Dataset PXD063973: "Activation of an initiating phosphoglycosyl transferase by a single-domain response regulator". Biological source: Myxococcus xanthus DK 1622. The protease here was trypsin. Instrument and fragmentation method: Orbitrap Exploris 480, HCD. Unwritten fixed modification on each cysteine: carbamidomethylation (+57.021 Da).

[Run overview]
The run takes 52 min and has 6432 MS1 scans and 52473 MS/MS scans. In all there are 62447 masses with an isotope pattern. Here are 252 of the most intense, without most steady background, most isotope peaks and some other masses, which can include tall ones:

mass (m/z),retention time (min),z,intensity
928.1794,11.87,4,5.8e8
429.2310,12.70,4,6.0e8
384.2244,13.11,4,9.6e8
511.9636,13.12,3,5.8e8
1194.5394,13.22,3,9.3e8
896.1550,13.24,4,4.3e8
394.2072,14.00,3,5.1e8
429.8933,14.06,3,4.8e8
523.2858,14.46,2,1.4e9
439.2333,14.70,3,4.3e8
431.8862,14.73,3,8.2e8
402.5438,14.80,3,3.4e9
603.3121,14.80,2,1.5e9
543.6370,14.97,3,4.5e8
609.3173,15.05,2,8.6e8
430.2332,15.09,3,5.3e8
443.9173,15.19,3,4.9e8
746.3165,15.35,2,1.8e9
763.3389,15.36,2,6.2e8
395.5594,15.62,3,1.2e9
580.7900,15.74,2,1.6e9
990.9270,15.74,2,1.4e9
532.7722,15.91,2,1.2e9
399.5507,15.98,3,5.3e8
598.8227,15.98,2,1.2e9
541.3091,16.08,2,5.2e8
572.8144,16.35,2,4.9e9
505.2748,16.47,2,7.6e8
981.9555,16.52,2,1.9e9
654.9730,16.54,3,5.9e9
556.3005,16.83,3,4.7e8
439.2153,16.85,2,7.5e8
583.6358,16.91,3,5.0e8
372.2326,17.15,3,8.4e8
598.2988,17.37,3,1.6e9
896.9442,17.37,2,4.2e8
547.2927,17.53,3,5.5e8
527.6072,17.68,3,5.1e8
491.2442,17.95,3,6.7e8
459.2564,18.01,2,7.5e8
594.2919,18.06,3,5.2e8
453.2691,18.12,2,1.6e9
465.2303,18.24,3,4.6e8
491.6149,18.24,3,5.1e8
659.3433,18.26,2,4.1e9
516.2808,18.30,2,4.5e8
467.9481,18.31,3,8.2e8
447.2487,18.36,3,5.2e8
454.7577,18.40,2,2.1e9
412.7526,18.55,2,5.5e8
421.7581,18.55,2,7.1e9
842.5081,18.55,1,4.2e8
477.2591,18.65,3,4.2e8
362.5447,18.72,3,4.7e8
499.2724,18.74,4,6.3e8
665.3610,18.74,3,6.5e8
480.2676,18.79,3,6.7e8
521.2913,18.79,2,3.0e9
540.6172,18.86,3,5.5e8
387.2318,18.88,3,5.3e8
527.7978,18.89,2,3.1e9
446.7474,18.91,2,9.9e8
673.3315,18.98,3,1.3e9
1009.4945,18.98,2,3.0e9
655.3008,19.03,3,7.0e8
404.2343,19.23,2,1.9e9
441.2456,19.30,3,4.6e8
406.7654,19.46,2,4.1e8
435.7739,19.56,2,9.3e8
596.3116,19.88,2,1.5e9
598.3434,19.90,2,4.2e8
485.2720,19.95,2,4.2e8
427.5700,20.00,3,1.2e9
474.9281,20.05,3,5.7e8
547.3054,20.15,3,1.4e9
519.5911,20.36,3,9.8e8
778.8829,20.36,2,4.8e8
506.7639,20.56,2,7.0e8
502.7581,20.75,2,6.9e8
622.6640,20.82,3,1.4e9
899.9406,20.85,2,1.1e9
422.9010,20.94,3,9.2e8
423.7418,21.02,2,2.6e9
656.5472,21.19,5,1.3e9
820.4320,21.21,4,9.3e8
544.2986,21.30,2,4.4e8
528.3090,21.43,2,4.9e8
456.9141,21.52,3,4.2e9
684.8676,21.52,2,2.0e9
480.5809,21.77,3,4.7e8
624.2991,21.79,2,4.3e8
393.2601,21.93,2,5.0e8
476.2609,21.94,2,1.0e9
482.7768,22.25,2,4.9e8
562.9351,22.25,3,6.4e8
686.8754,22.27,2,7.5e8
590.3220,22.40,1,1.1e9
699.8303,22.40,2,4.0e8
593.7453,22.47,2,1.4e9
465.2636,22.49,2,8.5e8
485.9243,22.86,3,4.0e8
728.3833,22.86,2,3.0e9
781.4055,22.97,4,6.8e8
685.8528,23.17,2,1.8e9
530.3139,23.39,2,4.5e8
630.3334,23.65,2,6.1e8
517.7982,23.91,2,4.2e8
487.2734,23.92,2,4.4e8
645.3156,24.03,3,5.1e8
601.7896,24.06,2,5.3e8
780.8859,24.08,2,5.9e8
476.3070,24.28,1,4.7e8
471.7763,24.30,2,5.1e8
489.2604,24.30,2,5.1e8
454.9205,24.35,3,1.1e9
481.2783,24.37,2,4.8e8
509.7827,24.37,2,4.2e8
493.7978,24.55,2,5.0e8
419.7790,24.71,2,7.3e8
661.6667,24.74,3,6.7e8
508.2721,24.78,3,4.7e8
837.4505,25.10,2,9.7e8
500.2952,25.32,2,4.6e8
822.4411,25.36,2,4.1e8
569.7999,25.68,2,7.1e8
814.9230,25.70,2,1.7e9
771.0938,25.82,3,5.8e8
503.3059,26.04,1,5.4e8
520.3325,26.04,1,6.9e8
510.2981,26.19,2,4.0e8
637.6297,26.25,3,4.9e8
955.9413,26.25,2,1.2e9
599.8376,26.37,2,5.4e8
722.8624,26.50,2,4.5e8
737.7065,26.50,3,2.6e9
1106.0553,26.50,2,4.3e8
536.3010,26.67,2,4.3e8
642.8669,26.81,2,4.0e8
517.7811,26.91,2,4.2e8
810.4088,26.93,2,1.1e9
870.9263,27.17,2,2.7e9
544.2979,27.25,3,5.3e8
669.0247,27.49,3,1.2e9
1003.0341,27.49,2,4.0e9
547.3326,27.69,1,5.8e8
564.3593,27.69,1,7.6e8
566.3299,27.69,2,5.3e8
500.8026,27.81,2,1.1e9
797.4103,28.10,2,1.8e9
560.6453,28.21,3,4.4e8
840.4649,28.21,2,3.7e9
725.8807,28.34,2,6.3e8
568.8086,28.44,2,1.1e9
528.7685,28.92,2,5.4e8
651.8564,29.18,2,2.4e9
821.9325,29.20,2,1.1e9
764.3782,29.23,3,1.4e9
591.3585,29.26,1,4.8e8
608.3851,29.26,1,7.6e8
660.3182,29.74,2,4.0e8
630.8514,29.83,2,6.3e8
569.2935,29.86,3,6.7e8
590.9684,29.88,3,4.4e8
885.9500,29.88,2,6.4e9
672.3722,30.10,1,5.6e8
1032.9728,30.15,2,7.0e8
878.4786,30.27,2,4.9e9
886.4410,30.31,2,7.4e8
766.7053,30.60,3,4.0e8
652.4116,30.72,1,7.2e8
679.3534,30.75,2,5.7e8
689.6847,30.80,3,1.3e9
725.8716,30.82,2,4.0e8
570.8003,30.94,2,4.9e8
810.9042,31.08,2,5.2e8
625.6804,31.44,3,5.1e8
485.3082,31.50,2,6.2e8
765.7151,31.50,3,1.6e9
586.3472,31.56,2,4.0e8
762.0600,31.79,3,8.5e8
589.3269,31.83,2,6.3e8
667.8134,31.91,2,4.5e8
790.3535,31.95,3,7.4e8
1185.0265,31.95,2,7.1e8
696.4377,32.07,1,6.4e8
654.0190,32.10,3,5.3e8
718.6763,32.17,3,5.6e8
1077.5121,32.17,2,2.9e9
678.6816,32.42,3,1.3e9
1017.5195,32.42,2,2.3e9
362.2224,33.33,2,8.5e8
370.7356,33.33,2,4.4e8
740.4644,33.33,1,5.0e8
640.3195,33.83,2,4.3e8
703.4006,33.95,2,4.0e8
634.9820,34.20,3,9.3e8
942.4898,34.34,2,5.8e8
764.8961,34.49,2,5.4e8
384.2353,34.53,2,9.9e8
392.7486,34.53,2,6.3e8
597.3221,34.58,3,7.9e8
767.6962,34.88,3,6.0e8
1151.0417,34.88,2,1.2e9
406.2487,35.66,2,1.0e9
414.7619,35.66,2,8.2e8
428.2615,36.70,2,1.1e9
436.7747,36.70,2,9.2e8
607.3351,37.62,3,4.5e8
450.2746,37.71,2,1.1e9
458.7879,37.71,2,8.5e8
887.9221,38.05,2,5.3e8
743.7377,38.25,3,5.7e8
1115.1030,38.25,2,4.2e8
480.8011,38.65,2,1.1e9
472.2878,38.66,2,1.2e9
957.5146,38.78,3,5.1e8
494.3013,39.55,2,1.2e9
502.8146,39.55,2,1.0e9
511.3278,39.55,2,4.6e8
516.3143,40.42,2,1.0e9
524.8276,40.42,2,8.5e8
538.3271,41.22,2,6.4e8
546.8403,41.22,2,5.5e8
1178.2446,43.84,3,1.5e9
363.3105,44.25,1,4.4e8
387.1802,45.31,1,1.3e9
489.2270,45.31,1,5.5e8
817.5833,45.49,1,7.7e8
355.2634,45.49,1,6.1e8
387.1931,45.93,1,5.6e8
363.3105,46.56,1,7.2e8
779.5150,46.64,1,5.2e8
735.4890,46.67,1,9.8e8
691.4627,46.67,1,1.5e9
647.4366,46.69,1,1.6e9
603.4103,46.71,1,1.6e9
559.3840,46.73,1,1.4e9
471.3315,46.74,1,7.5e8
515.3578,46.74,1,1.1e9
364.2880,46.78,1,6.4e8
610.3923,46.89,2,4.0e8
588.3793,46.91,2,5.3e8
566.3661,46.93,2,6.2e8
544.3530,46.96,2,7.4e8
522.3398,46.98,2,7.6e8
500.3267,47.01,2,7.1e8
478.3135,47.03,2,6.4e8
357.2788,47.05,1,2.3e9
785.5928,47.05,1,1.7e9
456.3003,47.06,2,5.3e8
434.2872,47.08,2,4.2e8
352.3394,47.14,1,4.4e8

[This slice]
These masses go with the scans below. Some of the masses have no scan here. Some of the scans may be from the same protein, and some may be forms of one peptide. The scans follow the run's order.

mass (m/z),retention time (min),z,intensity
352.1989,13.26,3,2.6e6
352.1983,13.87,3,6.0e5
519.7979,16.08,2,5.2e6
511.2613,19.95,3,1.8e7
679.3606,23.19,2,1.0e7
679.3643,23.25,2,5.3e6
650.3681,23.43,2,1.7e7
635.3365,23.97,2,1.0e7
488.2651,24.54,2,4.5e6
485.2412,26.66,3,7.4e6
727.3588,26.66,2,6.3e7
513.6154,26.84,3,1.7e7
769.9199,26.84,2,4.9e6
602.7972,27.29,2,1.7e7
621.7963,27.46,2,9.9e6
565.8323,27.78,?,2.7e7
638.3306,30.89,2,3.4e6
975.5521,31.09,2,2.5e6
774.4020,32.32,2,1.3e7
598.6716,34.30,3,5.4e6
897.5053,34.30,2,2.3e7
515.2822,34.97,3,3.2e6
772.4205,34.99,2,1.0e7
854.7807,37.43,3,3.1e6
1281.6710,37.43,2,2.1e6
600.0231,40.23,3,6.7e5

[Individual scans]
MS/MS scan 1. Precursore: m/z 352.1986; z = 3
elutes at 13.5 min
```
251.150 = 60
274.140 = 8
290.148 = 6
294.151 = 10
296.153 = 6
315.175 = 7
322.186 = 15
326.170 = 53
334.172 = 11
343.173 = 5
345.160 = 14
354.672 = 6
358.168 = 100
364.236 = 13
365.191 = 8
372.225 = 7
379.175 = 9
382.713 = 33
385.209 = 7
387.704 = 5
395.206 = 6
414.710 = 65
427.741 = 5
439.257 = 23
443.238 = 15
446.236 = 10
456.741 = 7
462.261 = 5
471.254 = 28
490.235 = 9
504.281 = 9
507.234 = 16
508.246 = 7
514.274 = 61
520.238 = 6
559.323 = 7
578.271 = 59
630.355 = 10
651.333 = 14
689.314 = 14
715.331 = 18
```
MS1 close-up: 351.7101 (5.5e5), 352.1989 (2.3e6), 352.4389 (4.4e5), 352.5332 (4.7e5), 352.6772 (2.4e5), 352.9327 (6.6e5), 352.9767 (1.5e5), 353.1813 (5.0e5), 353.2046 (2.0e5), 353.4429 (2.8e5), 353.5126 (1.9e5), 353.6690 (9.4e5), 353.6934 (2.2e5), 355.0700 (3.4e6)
Best hit: LILHAQGM(+15.99)R
Conf.: 0.99
Protein: Inositol-1-monophosphatase (suhB, Q1DB15)
Assignments:
379.18  y3
507.23  y4
578.27  y5
715.33  y6
358.17  y6(2+)
414.71  y7(2+)
471.25  y8(2+)
315.18  y3-64
443.24  y4-64
514.27  y5-64
651.33  y6-64
326.17  y6-64(2+)
382.71  y7-64(2+)
322.19  internal-LHA
364.24  internal-ILH

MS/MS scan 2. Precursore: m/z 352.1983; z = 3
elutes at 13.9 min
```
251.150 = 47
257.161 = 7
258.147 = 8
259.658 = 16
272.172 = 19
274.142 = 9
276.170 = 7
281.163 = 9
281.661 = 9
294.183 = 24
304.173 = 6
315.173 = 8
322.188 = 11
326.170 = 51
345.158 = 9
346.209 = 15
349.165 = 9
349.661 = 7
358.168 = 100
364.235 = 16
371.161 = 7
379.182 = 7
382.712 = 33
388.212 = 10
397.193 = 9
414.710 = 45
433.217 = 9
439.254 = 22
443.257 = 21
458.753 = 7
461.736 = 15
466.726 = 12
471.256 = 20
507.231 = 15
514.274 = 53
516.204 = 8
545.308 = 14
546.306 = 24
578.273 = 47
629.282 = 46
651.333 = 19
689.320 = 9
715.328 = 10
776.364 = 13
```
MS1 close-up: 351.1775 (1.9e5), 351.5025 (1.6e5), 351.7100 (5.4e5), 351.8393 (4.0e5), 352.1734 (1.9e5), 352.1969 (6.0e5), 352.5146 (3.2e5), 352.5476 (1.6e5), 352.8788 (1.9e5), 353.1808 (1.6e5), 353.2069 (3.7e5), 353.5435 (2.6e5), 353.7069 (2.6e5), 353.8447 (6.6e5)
The same precursor as scan 1 and at about the same time. Recurring here: scan 1's y3, y4, y5, y6, y6(2+), y7(2+) and y8(2+).
Best hit: LILHAQGM(+15.99)R
Conf.: 0.99
Protein: Inositol-1-monophosphatase (suhB, Q1DB15)
Assignments:
379.18  y3
507.23  y4
578.27  y5
715.33  y6
358.17  y6(2+)
414.71  y7(2+)
471.26  y8(2+)
514.27  y5-64
651.33  y6-64
326.17  y6-64(2+)
349.66  y6-17(2+)
382.71  y7-64(2+)
439.25  y8-64(2+)
322.19  internal-LHA
364.24  internal-ILH

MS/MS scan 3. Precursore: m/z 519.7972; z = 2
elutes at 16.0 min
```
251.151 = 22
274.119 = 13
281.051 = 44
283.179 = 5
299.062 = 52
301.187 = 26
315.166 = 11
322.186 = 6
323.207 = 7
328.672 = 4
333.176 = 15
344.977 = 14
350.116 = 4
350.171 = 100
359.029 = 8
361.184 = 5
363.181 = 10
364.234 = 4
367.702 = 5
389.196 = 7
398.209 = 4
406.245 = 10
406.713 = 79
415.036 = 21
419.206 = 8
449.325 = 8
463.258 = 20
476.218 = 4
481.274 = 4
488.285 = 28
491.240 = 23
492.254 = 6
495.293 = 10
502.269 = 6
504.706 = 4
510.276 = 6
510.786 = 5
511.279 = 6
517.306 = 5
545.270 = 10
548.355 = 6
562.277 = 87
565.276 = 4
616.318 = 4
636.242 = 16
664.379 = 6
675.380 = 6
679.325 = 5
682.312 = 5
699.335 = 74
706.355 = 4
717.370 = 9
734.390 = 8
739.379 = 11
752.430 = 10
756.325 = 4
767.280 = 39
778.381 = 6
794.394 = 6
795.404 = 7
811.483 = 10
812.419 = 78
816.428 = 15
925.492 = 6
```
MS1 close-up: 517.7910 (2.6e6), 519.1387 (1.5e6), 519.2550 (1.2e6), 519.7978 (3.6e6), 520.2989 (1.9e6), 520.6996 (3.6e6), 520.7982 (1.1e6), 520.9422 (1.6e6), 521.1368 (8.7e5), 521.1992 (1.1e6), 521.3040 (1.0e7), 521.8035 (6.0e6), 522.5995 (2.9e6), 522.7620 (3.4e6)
Against scan 2, the neutral mass is about 15.99 Da lighter. Shifted by that mass, divided by the ion's charge: scan 2's y3 to 363.18, y4 to 491.24, y5 to 562.28, y6 to 699.34, y6(2+) to 350.17.
Best hit: LILHAQGMR
Conf.: 0.99
Protein: Inositol-1-monophosphatase (suhB, Q1DB15)
Assignments:
363.18  y3
491.24  y4
562.28  y5
699.34  y6
350.17  y6(2+)
812.42  y7
406.71  y7(2+)
463.26  y8(2+)
548.36  b5
682.31  y6-17
511.28  precursor-17(2+)
251.15  internal-LH
322.19  internal-LHA
364.23  internal-ILH

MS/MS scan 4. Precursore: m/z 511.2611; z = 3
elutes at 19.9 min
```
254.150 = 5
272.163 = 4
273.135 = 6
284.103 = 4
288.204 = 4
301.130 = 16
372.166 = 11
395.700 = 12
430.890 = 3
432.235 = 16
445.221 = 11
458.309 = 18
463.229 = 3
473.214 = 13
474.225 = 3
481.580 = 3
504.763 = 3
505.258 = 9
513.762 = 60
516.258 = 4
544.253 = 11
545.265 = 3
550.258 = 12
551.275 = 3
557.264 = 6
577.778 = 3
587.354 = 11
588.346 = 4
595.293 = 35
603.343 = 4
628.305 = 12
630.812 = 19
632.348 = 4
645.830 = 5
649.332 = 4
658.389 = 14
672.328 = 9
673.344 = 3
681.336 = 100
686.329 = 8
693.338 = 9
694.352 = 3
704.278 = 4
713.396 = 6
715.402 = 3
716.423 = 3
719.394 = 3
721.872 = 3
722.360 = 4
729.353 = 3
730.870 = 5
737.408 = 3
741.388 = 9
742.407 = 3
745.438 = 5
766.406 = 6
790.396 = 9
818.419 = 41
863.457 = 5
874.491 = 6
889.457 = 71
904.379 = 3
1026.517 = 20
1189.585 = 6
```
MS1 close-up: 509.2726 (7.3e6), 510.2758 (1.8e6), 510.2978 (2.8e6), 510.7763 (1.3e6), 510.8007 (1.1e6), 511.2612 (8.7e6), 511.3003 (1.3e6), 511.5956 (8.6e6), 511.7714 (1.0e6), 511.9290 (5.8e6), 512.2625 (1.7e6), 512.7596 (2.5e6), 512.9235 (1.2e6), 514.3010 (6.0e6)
Best hit: AVTAYHACAEGLLR
Conf.: 0.99
Protein: Cyclic nucleotide-binding domain protein (MXAN_2521, Q1D9D3)
Assignments:
288.20  y2
458.31  y4
587.35  y5
658.39  y6
818.42  y7
889.46  y8
1026.52  y9
513.76  y9(2+)
1189.59  y10
595.29  y10(2+)
630.81  y11(2+)
681.34  y12(2+)
730.87  y13(2+)
272.16  b3
473.21  b9(2+)
672.33  y12-18(2+)
721.87  y13-18(2+)
722.36  y13-17(2+)
254.15  b3-18
505.26  precursor-18(3+)
273.14  internal-YH-28
301.13  internal-YH
372.17  internal-AYH

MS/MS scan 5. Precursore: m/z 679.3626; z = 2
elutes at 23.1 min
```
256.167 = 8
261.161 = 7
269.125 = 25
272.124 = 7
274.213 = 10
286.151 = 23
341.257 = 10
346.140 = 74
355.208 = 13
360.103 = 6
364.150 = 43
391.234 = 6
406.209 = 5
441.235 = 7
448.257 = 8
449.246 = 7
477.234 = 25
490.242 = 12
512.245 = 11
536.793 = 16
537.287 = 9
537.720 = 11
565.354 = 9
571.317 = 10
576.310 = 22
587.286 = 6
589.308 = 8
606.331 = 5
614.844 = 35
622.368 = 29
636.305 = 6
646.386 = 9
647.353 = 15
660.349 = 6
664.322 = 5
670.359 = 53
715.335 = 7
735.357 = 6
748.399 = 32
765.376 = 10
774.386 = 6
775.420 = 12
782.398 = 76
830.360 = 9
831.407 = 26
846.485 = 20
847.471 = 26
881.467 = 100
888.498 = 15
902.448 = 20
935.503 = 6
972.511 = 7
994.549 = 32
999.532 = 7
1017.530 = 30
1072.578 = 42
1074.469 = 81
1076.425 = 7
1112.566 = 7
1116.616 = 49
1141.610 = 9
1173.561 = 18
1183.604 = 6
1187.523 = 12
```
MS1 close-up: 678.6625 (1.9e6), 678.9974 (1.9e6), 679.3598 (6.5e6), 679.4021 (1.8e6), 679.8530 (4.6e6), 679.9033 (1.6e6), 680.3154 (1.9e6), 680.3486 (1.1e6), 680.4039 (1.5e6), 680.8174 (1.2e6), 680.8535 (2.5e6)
Best hit: ERPEGPVGLFTR
Conf.: 0.99
Protein: Inositol-1-monophosphatase (suhB, Q1DB15)
Assignments:
846.49  y8
1072.58  y10
536.79  y10(2+)
614.84  y11(2+)
286.15  b2
512.25  b4
935.50  b9
1183.60  b11
406.21  y3-17
576.31  y5-17
606.33  y11-17(2+)
269.13  b2-17
355.21  a3
670.36  precursor-18(2+)
Probable co-eluting peptide: LKVELEGETIVK [z=2] - b3 341.26, y7 775.42, y8 888.50, b9 999.53, y10 1116.62

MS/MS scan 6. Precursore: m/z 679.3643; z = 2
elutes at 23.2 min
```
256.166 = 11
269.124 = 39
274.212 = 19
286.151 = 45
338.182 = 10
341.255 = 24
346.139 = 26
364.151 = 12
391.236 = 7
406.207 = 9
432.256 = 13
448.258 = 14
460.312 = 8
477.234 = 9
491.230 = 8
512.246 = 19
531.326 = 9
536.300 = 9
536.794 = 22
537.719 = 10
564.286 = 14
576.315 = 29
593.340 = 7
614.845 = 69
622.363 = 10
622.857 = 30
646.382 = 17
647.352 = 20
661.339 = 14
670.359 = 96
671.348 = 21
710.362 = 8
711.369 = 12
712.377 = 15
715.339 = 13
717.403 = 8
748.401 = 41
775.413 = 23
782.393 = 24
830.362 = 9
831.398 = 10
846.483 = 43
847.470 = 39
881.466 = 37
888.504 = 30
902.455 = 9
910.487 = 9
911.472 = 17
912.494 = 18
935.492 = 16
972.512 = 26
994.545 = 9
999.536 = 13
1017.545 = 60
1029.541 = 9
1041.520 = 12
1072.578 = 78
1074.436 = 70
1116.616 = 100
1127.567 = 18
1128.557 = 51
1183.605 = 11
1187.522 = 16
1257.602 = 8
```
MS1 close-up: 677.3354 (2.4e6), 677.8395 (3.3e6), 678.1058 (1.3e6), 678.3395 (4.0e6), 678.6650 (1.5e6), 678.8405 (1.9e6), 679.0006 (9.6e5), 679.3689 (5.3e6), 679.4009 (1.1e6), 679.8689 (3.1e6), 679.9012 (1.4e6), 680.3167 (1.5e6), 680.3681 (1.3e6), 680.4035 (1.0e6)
The same precursor as scan 5 and at about the same time. Shared peaks include that scan's b2, b4, b9, b11, y8, y10, y10(2+) and y11(2+).
Best hit: ERPEGPVGLFTR
Conf.: 0.99
Protein: Inositol-1-monophosphatase (suhB, Q1DB15)
Assignments:
593.34  y5
846.48  y8
1072.58  y10
536.79  y10(2+)
614.85  y11(2+)
286.15  b2
512.25  b4
935.49  b9
1183.61  b11
406.21  y3-17
576.32  y5-17
269.12  b2-17
670.36  precursor-18(2+)
Probable co-eluting peptide: LKVELEGETIVK [z=2] - b3 341.26, y4 460.31, y8 888.50, b9 999.54, y9 1017.55, y10 1116.62

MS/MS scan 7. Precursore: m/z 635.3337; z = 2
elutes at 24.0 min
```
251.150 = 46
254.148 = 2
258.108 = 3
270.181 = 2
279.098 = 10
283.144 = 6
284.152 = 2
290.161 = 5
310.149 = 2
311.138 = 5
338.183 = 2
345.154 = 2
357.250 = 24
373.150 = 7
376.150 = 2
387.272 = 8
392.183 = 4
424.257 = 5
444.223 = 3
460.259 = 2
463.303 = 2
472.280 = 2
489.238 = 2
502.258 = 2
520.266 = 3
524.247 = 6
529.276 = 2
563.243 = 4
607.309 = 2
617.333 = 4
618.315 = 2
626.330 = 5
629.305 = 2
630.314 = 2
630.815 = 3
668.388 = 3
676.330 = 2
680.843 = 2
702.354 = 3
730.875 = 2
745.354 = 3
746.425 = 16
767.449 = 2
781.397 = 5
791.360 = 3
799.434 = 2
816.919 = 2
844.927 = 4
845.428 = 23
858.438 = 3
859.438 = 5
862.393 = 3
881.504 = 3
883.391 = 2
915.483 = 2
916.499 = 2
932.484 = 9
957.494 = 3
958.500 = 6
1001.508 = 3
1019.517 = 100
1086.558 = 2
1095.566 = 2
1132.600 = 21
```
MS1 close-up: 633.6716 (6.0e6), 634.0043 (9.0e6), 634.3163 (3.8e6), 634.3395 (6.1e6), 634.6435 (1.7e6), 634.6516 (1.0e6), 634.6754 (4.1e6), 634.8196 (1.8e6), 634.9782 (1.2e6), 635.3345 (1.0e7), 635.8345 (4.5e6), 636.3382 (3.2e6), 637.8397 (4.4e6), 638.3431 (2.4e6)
Best hit: HISGEPFDVLR
Conf.: 0.99
Protein: Inositol-1-monophosphatase (suhB, Q1DB15)
Assignments:
387.27  y3
746.43  y6
932.48  y8
1019.52  y9
1132.60  y10
251.15  b2
338.18  b3
524.25  b5
883.39  b8
858.44  y7-17
1001.51  y9-18
626.33  precursor-18(2+)

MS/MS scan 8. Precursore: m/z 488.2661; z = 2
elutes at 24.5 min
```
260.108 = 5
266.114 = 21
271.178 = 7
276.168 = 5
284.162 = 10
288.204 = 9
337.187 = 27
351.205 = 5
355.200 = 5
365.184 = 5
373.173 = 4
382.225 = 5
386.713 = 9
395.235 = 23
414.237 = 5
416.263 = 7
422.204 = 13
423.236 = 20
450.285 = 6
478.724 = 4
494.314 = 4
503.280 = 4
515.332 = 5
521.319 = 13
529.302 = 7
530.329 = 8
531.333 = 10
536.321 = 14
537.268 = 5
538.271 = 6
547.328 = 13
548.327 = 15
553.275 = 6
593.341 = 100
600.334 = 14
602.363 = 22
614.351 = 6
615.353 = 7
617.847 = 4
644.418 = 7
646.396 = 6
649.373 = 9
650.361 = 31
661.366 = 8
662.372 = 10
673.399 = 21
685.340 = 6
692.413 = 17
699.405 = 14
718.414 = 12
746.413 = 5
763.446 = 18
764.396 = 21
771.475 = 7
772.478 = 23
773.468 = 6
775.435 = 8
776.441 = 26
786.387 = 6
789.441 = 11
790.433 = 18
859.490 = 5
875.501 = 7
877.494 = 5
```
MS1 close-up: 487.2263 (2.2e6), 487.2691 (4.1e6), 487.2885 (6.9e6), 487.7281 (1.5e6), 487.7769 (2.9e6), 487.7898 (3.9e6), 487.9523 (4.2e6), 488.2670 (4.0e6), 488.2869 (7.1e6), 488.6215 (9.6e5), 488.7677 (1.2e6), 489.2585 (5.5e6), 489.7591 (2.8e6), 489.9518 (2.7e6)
Best hit: EGPVGLFTR
Conf.: 0.99
Protein: Inositol-1-monophosphatase (suhB, Q1DB15)
Assignments:
276.17  y2
423.24  y3
536.32  y4
593.34  y5
692.41  y6
395.24  y7(2+)
266.11  b3-18
365.18  b4-18
422.20  b5-18
615.35  internal-PVGLFT

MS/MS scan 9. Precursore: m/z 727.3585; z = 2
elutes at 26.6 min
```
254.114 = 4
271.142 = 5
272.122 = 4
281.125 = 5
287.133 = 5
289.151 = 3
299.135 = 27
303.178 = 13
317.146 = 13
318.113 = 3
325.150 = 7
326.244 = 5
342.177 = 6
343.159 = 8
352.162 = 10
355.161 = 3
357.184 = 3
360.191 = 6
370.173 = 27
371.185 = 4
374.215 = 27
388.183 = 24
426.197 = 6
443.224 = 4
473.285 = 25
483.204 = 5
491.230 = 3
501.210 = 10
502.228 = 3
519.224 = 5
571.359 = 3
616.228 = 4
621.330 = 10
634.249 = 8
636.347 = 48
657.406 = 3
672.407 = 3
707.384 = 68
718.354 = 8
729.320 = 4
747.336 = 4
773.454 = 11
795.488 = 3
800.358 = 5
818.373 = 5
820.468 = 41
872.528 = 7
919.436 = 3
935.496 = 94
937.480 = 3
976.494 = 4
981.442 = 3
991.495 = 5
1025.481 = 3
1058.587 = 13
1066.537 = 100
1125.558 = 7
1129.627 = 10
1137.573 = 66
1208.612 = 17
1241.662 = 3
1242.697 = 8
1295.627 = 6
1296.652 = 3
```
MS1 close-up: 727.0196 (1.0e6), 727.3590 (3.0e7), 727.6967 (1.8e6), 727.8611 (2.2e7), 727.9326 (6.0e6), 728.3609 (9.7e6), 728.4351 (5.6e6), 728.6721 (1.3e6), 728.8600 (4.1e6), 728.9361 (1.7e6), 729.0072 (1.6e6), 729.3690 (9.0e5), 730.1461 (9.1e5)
Best hit: TGSAAMDLAYVAAGR
Conf.: 0.99
Protein: Inositol-1-monophosphatase (suhB, Q1DB15)
Assignments:
303.18  y3
374.22  y4
473.29  y5
636.35  y6
707.38  y7
820.47  y8
935.50  y9
1066.54  y10
1137.57  y11
1208.61  y12
317.15  b4
388.18  b5
519.22  b6
634.25  b7
747.34  b8
818.37  b9
981.44  b10
299.14  b4-18
370.17  b5-18
501.21  b6-18
729.32  b8-18
800.36  b9-18
289.15  a4
360.19  a5
491.23  a6
718.35  precursor-18(2+)
287.13  internal-GSAA
318.11  internal-AMD

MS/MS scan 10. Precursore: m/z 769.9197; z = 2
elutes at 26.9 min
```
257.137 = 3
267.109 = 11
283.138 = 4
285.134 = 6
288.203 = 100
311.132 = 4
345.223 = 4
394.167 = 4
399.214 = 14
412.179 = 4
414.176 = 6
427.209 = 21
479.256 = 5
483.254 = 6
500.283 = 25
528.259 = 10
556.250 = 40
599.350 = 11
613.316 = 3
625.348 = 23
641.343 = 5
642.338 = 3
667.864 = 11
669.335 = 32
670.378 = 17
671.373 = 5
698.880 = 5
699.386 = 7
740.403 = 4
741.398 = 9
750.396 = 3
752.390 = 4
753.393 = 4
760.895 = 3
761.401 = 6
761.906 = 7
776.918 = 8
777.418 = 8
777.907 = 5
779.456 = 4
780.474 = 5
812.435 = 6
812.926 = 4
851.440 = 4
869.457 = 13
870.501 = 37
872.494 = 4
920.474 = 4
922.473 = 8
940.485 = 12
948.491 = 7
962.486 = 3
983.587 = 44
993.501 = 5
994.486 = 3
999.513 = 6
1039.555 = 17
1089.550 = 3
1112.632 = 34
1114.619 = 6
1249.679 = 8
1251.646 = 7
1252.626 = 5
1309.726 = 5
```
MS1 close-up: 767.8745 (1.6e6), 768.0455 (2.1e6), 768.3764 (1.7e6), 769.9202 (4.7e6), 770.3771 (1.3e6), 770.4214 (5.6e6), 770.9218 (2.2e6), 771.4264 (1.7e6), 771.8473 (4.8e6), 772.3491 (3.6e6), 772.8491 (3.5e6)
Best hit: AAFHELVTAVPDIR
Conf.: 0.99
Protein: Cyclic nucleotide-binding domain protein (MXAN_2521, Q1D9D3)
Assignments:
288.20  y2
500.28  y4
599.35  y5
870.50  y8
983.59  y9
1112.63  y10
1249.68  y11
625.35  y11(2+)
698.88  y12(2+)
427.21  b4
556.25  b5
669.34  b6
869.46  b8
940.49  b9
1039.56  b10
1251.65  b12
483.25  y4-17
750.40  b7-18
851.44  b8-18
922.47  b9-18
399.21  a4
528.26  a5
641.34  a6
761.40  precursor-17(2+)
257.14  internal-FH-28
267.11  internal-HE
285.13  internal-FH
414.18  internal-FHE
699.39  y12(2+) isotope
761.91  precursor-17(2+) isotope

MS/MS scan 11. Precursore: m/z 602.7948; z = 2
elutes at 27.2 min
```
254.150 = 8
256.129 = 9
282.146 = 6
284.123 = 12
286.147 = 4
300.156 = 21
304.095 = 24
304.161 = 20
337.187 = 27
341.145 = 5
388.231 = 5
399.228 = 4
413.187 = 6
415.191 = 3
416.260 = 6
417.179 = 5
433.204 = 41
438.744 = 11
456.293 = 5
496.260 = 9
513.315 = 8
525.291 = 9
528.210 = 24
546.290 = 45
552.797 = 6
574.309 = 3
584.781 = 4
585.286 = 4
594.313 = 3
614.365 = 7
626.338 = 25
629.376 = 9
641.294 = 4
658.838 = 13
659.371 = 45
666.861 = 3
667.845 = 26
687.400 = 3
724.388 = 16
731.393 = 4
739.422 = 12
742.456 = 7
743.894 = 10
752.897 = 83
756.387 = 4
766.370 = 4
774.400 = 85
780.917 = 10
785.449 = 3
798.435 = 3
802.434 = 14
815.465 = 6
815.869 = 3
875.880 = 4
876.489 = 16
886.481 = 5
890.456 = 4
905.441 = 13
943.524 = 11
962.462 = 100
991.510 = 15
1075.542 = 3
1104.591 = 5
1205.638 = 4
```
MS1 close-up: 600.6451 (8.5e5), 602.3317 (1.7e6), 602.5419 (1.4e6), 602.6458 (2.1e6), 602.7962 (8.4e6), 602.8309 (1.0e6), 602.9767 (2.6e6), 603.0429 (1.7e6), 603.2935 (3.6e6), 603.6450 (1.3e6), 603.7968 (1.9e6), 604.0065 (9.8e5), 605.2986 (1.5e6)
Best hit: ELGMDLIEER
Conf.: 0.99
Protein: Cyclic nucleotide-binding domain protein (MXAN_2521, Q1D9D3)
Assignments:
304.16  y2
433.20  y3
546.29  y4
659.37  y5
774.40  y6
905.44  y7
962.46  y8
1075.54  y9
300.16  b3
415.19  y3-18
756.39  y6-18
282.15  b3-18
413.19  b4-18
528.21  b5-18
641.29  b6-18
304.10  internal-GMD
417.18  internal-LGMD

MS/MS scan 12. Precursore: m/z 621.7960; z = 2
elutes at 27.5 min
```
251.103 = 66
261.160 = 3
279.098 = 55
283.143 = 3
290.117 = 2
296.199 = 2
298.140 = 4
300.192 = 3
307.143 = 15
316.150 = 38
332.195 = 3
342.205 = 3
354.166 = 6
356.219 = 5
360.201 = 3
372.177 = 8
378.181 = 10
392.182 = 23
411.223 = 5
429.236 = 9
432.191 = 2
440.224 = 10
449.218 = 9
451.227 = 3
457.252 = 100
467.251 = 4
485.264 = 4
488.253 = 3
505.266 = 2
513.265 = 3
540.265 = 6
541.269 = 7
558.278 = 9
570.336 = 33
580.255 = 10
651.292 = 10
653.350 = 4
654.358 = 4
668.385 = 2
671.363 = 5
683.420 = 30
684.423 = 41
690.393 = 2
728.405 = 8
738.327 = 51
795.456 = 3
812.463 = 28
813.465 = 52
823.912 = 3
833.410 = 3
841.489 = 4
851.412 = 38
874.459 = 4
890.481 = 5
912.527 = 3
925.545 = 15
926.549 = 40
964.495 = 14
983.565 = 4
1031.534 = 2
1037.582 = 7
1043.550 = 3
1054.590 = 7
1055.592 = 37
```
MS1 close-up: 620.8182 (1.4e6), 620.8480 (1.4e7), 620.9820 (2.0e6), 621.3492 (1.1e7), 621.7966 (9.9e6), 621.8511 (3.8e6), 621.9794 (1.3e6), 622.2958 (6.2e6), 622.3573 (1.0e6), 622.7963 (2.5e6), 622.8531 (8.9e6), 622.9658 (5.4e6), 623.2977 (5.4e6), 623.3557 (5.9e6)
Best hit: DYLLSAMAACK
Conf.: 0.99
Protein: Cyclic nucleotide-binding domain protein (MXAN_2521, Q1D9D3)
Assignments:
307.14  y2
378.18  y3
449.22  y4
580.26  y5
651.29  y6
738.33  y7
851.41  y8
964.50  y9
279.10  b2
392.18  b3
505.27  b4
290.12  y2-17
432.19  y4-17
251.10  a2
Probable co-eluting peptide: SVELELLPGQR [z=2] - b3 316.15, y3 360.20, b4 429.24, y4 457.25, b5 558.28, y5 570.34, b6 671.36, y6 683.42, y7 812.46, y8 925.55, y9 1054.59

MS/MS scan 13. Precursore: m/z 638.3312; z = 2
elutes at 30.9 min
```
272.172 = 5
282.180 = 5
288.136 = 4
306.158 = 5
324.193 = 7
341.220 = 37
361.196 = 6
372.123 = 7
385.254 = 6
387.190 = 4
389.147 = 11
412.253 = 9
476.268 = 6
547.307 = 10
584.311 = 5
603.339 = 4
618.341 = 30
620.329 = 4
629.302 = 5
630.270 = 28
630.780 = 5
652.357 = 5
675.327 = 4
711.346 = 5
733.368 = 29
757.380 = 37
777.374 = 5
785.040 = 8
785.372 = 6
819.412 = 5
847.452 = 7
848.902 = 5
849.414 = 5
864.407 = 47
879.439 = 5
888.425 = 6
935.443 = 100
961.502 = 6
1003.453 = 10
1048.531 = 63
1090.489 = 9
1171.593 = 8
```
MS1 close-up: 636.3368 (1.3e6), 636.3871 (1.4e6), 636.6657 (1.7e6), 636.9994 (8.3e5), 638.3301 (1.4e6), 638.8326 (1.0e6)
Best hit: NLLAMDAAGIMR
Conf.: 0.99
Protein: Uncharacterized protein (MXAN_3392, Q1D6Y4)
Assignments:
306.16  y2
476.27  y4
547.31  y5
618.34  y6
733.37  y7
864.41  y8
935.44  y9
1048.53  y10
341.22  b3
412.25  b4
324.19  b3-17
711.35  b7-18
389.15  internal-AMDA

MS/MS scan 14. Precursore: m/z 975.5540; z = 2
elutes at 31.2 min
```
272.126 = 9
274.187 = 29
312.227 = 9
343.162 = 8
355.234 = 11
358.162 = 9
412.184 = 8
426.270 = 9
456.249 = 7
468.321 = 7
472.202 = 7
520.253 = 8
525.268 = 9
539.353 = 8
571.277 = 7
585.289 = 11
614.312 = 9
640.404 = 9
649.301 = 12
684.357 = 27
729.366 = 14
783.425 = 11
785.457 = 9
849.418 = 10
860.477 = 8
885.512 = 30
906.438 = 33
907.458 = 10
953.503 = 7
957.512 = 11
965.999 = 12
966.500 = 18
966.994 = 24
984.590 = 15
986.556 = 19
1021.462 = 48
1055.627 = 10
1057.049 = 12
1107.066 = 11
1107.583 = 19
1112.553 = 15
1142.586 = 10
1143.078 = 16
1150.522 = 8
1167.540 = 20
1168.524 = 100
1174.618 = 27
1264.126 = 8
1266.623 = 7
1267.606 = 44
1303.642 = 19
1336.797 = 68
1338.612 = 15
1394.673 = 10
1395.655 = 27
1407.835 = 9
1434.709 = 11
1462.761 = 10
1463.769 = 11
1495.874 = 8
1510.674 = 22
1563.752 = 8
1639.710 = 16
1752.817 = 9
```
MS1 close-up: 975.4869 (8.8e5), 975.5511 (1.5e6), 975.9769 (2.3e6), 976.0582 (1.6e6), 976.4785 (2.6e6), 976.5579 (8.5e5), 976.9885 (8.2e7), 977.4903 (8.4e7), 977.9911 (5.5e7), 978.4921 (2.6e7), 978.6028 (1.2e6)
Best hit: GDVIASAPALAPALLSEAKR
Conf.: 0.90
Protein: Inositol-1-monophosphatase (suhB, Q1DB15)
Assignments:
984.59  y9
1055.63  y10
1336.80  y13
1407.84  y14
272.13  b3
456.25  b5
614.31  b7
525.27  b6-18

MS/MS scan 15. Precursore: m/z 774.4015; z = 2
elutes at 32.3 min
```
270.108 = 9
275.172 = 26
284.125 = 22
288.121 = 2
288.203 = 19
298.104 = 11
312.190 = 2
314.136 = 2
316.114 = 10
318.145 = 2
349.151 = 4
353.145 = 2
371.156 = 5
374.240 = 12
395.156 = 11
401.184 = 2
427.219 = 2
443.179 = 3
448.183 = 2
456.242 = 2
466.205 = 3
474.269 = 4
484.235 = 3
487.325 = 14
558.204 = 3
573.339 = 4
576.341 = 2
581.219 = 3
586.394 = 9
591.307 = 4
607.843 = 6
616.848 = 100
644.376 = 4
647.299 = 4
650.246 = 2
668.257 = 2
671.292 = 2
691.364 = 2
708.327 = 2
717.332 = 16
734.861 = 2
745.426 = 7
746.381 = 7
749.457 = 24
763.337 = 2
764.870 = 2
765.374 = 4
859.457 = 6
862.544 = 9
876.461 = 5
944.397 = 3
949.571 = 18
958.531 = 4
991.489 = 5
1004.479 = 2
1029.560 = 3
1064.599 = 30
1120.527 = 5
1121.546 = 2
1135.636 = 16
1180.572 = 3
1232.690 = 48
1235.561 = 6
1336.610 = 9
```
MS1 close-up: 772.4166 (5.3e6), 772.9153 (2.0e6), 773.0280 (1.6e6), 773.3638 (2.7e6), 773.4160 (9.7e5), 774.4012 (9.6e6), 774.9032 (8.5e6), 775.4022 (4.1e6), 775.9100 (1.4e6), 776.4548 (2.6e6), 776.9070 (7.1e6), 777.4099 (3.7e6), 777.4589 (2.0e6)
Best hit: EGEPADSLYVLVAGK
Conf.: 0.99
Protein: Cyclic nucleotide-binding domain protein (MXAN_2521, Q1D9D3)
Assignments:
275.17  y3
374.24  y4
487.33  y5
586.39  y6
749.46  y7
862.54  y8
949.57  y9
1064.60  y10
1135.64  y11
1232.69  y12
616.85  y12(2+)
316.11  b3
607.84  y12-18(2+)
298.10  b3-18
395.16  b4-18
581.22  b6-18
668.26  b7-18
944.40  b9-18
288.12  a3
284.13  internal-GEP
371.16  internal-PADS

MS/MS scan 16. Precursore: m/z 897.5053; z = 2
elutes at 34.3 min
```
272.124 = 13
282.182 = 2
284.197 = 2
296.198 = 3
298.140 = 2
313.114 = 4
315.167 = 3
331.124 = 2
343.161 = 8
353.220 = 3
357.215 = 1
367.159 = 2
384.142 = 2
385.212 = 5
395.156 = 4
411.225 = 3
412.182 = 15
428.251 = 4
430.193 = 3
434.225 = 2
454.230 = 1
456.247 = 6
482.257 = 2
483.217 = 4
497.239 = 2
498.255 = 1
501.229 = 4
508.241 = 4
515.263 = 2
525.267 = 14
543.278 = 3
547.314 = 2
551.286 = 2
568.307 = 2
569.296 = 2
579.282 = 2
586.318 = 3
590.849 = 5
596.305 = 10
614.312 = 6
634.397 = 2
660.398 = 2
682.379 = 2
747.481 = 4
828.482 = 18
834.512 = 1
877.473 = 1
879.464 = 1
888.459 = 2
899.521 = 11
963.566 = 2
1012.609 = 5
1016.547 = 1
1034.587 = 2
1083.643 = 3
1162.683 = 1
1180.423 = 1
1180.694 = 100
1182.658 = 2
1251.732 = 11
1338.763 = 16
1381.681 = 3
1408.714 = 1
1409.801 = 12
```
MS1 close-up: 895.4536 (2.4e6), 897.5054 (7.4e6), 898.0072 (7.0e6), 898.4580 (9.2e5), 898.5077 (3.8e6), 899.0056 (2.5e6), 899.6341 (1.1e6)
Relative to scan 14, the neutral mass is about 156.10 Da lighter. The peaks in common include scan 14's b3, b5 and b7. Moved by the same mass: that scan's y9 to 828.48 (y8 here), y10 to 899.52 (y9 here), y13 to 1180.69 (y12 here), y14 to 1251.73 (y13 here).
Best hit: GDVIASAPALAPALLSEAK
Conf.: 0.99
Protein: Inositol-1-monophosphatase (suhB, Q1DB15)
Assignments:
434.23  y4
547.31  y5
660.40  y6
828.48  y8
899.52  y9
1012.61  y10
1083.64  y11
1180.69  y12
590.85  y12(2+)
1251.73  y13
1338.76  y14
1409.80  y15
272.12  b3
385.21  b4
456.25  b5
543.28  b6
614.31  b7
1162.68  y12-18
525.27  b6-18
596.31  b7-18
877.47  b10-18
357.22  a4
428.25  a5
586.32  a7
282.18  internal-PAL
284.20  internal-VIA
353.22  internal-APAL

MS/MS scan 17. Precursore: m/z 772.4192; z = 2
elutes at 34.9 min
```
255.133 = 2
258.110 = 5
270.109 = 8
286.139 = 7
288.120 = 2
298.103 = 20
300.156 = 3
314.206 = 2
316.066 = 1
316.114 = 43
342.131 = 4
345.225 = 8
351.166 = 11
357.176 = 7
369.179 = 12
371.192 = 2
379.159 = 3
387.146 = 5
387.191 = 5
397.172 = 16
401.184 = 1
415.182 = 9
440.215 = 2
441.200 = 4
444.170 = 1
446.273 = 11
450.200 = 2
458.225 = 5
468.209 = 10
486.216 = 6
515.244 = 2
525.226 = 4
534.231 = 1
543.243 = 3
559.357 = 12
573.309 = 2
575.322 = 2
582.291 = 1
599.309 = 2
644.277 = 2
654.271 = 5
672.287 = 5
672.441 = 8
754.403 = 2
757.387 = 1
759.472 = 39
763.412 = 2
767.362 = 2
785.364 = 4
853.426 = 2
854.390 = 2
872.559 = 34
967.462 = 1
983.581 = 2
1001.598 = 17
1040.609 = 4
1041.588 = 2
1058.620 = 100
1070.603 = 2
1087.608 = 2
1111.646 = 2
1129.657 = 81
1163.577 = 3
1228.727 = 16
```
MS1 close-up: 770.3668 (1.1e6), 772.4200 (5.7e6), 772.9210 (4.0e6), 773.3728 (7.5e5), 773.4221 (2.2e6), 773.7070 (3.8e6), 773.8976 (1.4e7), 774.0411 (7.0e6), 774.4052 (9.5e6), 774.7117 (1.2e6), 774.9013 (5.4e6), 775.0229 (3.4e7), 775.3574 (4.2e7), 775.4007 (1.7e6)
Best hit: EGEVAGEISLLTGLR
Conf.: 0.99
Protein: Cyclic nucleotide-binding domain protein (MXAN_2521, Q1D9D3)
Assignments:
345.23  y3
446.27  y4
559.36  y5
672.44  y6
759.47  y7
872.56  y8
1001.60  y9
1058.62  y10
1129.66  y11
1228.73  y12
316.11  b3
415.18  b4
486.22  b5
543.24  b6
672.29  b7
785.36  b8
983.58  y9-18
1040.61  y10-18
1041.59  y10-17
1111.65  y11-18
298.10  b3-18
397.17  b4-18
468.21  b5-18
525.23  b6-18
654.27  b7-18
767.36  b8-18
854.39  b9-18
288.12  a3
387.19  a4
458.23  a5
515.24  a6
763.41  precursor-18(2+)
258.11  internal-AGE
286.14  internal-GEV
300.16  internal-EVA
314.21  internal-ISL
357.18  internal-GEVA
371.19  internal-AGEI

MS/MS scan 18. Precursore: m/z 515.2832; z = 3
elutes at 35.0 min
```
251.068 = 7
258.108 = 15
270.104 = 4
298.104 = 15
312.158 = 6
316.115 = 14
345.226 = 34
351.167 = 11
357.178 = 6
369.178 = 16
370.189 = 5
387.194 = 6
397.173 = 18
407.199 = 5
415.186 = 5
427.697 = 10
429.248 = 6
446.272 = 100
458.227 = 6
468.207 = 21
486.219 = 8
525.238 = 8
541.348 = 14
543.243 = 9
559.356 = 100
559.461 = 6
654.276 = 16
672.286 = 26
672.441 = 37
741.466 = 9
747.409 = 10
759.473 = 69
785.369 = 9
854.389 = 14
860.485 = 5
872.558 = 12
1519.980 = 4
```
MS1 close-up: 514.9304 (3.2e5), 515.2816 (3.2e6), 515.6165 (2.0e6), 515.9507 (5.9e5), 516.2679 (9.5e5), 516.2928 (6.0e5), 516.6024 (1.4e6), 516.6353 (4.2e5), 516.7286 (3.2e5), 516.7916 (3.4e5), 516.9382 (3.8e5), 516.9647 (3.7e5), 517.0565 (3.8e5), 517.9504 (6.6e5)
The same neutral mass as scan 17, at another charge and at about the same time. Shared peaks include scan 17's b7, b8, y3, y4, y5, y6, y7 and y8.
Best hit: EGEVAGEISLLTGLR
Conf.: 0.99
Protein: Cyclic nucleotide-binding domain protein (MXAN_2521, Q1D9D3)
Assignments:
345.23  y3
446.27  y4
559.36  y5
672.44  y6
759.47  y7
872.56  y8
316.12  b3
415.19  b4
486.22  b5
543.24  b6
672.29  b7
785.37  b8
429.25  y4-17
541.35  y5-18
741.47  y7-18
298.10  b3-18
397.17  b4-18
468.21  b5-18
654.28  b7-18
854.39  b9-18
458.23  a5
258.11  internal-AGE
357.18  internal-GEVA

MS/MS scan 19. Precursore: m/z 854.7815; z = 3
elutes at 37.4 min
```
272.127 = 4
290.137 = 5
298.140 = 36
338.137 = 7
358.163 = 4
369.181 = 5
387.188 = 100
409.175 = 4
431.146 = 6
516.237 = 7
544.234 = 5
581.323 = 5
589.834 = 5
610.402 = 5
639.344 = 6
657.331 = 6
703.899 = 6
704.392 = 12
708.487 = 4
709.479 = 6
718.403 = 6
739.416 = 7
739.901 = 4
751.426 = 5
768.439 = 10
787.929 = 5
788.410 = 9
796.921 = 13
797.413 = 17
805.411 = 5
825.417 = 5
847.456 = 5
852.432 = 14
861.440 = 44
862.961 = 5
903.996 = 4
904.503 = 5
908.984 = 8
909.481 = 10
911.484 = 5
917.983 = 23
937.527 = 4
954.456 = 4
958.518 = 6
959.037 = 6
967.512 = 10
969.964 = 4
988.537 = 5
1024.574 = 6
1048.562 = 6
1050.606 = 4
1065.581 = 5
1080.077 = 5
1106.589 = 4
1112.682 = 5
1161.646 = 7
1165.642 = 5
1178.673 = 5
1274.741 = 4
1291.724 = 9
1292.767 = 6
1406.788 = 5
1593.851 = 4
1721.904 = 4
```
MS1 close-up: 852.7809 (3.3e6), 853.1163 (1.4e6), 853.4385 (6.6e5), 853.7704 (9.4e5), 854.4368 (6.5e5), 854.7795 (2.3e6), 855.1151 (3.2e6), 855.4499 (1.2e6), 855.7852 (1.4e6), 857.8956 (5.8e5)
Best hit: QIGEALRPAEIIDADELVLEPEAA
Conf.: 0.99
Protein: Cyclic nucleotide-binding domain protein (MXAN_2521, Q1D9D3)
Assignments:
290.14  y3
387.19  y4
516.24  y5
768.44  b7
1065.58  b10
1178.67  b11
589.83  b11(2+)
1291.72  b12
1406.79  b13
703.90  b13(2+)
739.42  b14(2+)
796.92  b15(2+)
1721.90  b16
861.44  b16(2+)
917.98  b17(2+)
967.51  b18(2+)
272.13  y3-18
369.18  y4-18
751.43  b7-17
1048.56  b10-17
1161.65  b11-17
581.32  b11-17(2+)
1274.74  b12-17
787.93  b15-18(2+)
788.41  b15-17(2+)
852.43  b16-18(2+)
908.98  b17-18(2+)
909.48  b17-17(2+)
958.52  b18-18(2+)
1080.08  b20-17(2+)
298.14  internal-PAE
358.16  internal-DEL
431.15  internal-DADE
639.34  internal-PAEIID

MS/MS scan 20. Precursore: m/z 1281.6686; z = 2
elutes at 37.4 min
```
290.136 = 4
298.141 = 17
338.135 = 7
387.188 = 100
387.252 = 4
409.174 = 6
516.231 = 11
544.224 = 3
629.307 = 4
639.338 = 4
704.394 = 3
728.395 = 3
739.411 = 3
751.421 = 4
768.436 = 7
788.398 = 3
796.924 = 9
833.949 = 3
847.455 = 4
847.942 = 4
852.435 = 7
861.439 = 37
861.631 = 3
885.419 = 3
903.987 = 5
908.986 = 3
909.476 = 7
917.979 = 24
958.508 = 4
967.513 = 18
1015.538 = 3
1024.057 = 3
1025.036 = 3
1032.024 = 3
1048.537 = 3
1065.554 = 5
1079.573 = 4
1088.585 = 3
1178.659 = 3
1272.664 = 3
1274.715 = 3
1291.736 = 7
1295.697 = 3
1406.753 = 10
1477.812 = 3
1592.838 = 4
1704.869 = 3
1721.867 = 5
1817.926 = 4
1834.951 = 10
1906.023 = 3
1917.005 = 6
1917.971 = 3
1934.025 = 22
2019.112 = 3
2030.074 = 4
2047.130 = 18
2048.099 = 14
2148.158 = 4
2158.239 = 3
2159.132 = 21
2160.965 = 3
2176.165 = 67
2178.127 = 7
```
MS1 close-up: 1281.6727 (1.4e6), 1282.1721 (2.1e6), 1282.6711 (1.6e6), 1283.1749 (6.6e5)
The same neutral mass as scan 19, in a different charge state and at about the same time. Recurring here: that scan's b15(2+), b16, b16(2+), b17(2+), b18(2+), y3, y4 and y5.
Best hit: QIGEALRPAEIIDADELVLEPEAA
Conf.: 0.99
Protein: Cyclic nucleotide-binding domain protein (MXAN_2521, Q1D9D3)
Assignments:
290.14  y3
387.19  y4
516.23  y5
629.31  y6
728.40  y7
768.44  b7
1065.55  b10
1178.66  b11
1291.74  b12
1406.75  b13
1477.81  b14
739.41  b14(2+)
1592.84  b15
796.92  b15(2+)
1721.87  b16
861.44  b16(2+)
1834.95  b17
917.98  b17(2+)
1934.03  b18
967.51  b18(2+)
2047.13  b19
1024.06  b19(2+)
2176.17  b20
1088.59  b20(2+)
751.42  b7-17
1048.54  b10-17
1274.72  b12-17
788.40  b15-17(2+)
1704.87  b16-17
852.44  b16-18(2+)
1817.93  b17-17
908.99  b17-18(2+)
909.48  b17-17(2+)
1917.01  b18-17
958.51  b18-18(2+)
2030.07  b19-17
1015.54  b19-17(2+)
2159.13  b20-17
1079.57  b20-18(2+)
1906.02  a18
2019.11  a19
2148.16  a20
1272.66  precursor-18(2+)
298.14  internal-PAE
639.34  internal-PAEIID

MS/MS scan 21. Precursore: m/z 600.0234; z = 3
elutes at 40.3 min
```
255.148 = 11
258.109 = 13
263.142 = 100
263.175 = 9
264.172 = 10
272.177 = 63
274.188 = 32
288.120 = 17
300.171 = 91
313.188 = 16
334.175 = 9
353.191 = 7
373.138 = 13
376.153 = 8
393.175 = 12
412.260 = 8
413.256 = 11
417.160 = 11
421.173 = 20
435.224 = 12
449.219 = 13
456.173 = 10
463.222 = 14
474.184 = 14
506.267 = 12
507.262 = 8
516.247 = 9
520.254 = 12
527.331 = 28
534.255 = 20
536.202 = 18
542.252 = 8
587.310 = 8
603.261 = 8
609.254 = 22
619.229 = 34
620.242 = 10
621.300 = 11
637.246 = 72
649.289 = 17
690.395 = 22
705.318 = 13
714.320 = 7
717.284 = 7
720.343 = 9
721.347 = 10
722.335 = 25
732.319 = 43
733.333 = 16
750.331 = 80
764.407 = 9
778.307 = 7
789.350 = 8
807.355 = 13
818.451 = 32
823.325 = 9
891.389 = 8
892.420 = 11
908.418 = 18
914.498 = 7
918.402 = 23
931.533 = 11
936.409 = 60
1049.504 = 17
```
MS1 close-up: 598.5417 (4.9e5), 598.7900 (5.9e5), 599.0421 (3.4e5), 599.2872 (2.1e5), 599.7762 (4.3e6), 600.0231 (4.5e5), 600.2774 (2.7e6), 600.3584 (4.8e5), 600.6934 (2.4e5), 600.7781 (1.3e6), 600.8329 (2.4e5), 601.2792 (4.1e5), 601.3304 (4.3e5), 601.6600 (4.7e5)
Best hit: AVAAVIASALLQYPGVVR
Conf.: 0.90
Protein: Transcriptional regulator, TetR family (MXAN_6369, Q1CYN0)
Assignments:
274.19  y2
527.33  y5
264.17  y5(2+)
690.40  y6
818.45  y7
931.53  y8
313.19  b4
412.26  b5
413.26  y4-17

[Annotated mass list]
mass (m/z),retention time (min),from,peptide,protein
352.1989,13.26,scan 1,LILHAQGM(+15.99)R,suhB
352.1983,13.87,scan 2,LILHAQGM(+15.99)R,suhB
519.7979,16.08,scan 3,LILHAQGMR,suhB
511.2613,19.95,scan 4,AVTAYHACAEGLLR,Cyclic nucleotide-binding domain protein (Q1D9D3)
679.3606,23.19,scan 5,ERPEGPVGLFTR,suhB
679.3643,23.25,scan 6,ERPEGPVGLFTR,suhB
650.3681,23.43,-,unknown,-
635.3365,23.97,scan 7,HISGEPFDVLR,suhB
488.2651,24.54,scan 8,EGPVGLFTR,suhB
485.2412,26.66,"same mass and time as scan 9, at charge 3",TGSAAMDLAYVAAGR,suhB
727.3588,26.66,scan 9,TGSAAMDLAYVAAGR,suhB
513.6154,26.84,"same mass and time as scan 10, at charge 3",AAFHELVTAVPDIR,Cyclic nucleotide-binding domain protein (Q1D9D3)
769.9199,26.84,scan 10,AAFHELVTAVPDIR,Cyclic nucleotide-binding domain protein (Q1D9D3)
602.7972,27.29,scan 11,ELGMDLIEER,Cyclic nucleotide-binding domain protein (Q1D9D3)
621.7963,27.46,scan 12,DYLLSAMAACK,Cyclic nucleotide-binding domain protein (Q1D9D3)
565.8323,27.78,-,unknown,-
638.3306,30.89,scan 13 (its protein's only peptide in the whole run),NLLAMDAAGIMR,Uncharacterized protein (Q1D6Y4) (rests on one peptide)
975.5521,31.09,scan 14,GDVIASAPALAPALLSEAKR,suhB
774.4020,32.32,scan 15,EGEPADSLYVLVAGK,Cyclic nucleotide-binding domain protein (Q1D9D3)
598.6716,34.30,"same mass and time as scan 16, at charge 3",GDVIASAPALAPALLSEAK,suhB
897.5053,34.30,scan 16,GDVIASAPALAPALLSEAK,suhB
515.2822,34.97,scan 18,EGEVAGEISLLTGLR,Cyclic nucleotide-binding domain protein (Q1D9D3)
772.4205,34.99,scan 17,EGEVAGEISLLTGLR,Cyclic nucleotide-binding domain protein (Q1D9D3)
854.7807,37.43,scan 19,QIGEALRPAEIIDADELVLEPEAA,Cyclic nucleotide-binding domain protein (Q1D9D3)
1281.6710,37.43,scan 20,QIGEALRPAEIIDADELVLEPEAA,Cyclic nucleotide-binding domain protein (Q1D9D3)
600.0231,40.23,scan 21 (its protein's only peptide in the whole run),AVAAVIASALLQYPGVVR,"Transcriptional regulator, TetR family (Q1CYN0) (rests on one peptide)"

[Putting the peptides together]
- Scans 1, 2, 3, 5, 6, 7, 8, 9, 14 and 16: 7 peptides of Inositol-1-monophosphatase (suhB, Q1DB15). These scans cover residues 165-185, 187-201 and 231-261 of its 273 residues.
- Scans 4, 10, 11, 12, 15, 17, 18, 19 and 20: 7 peptides of Cyclic nucleotide-binding domain protein (MXAN_2521, Q1D9D3). These scans cover residues 14-23, 62-75, 77-87, 203-217, 367-381, 400-413 and 426-449 of its 449 residues.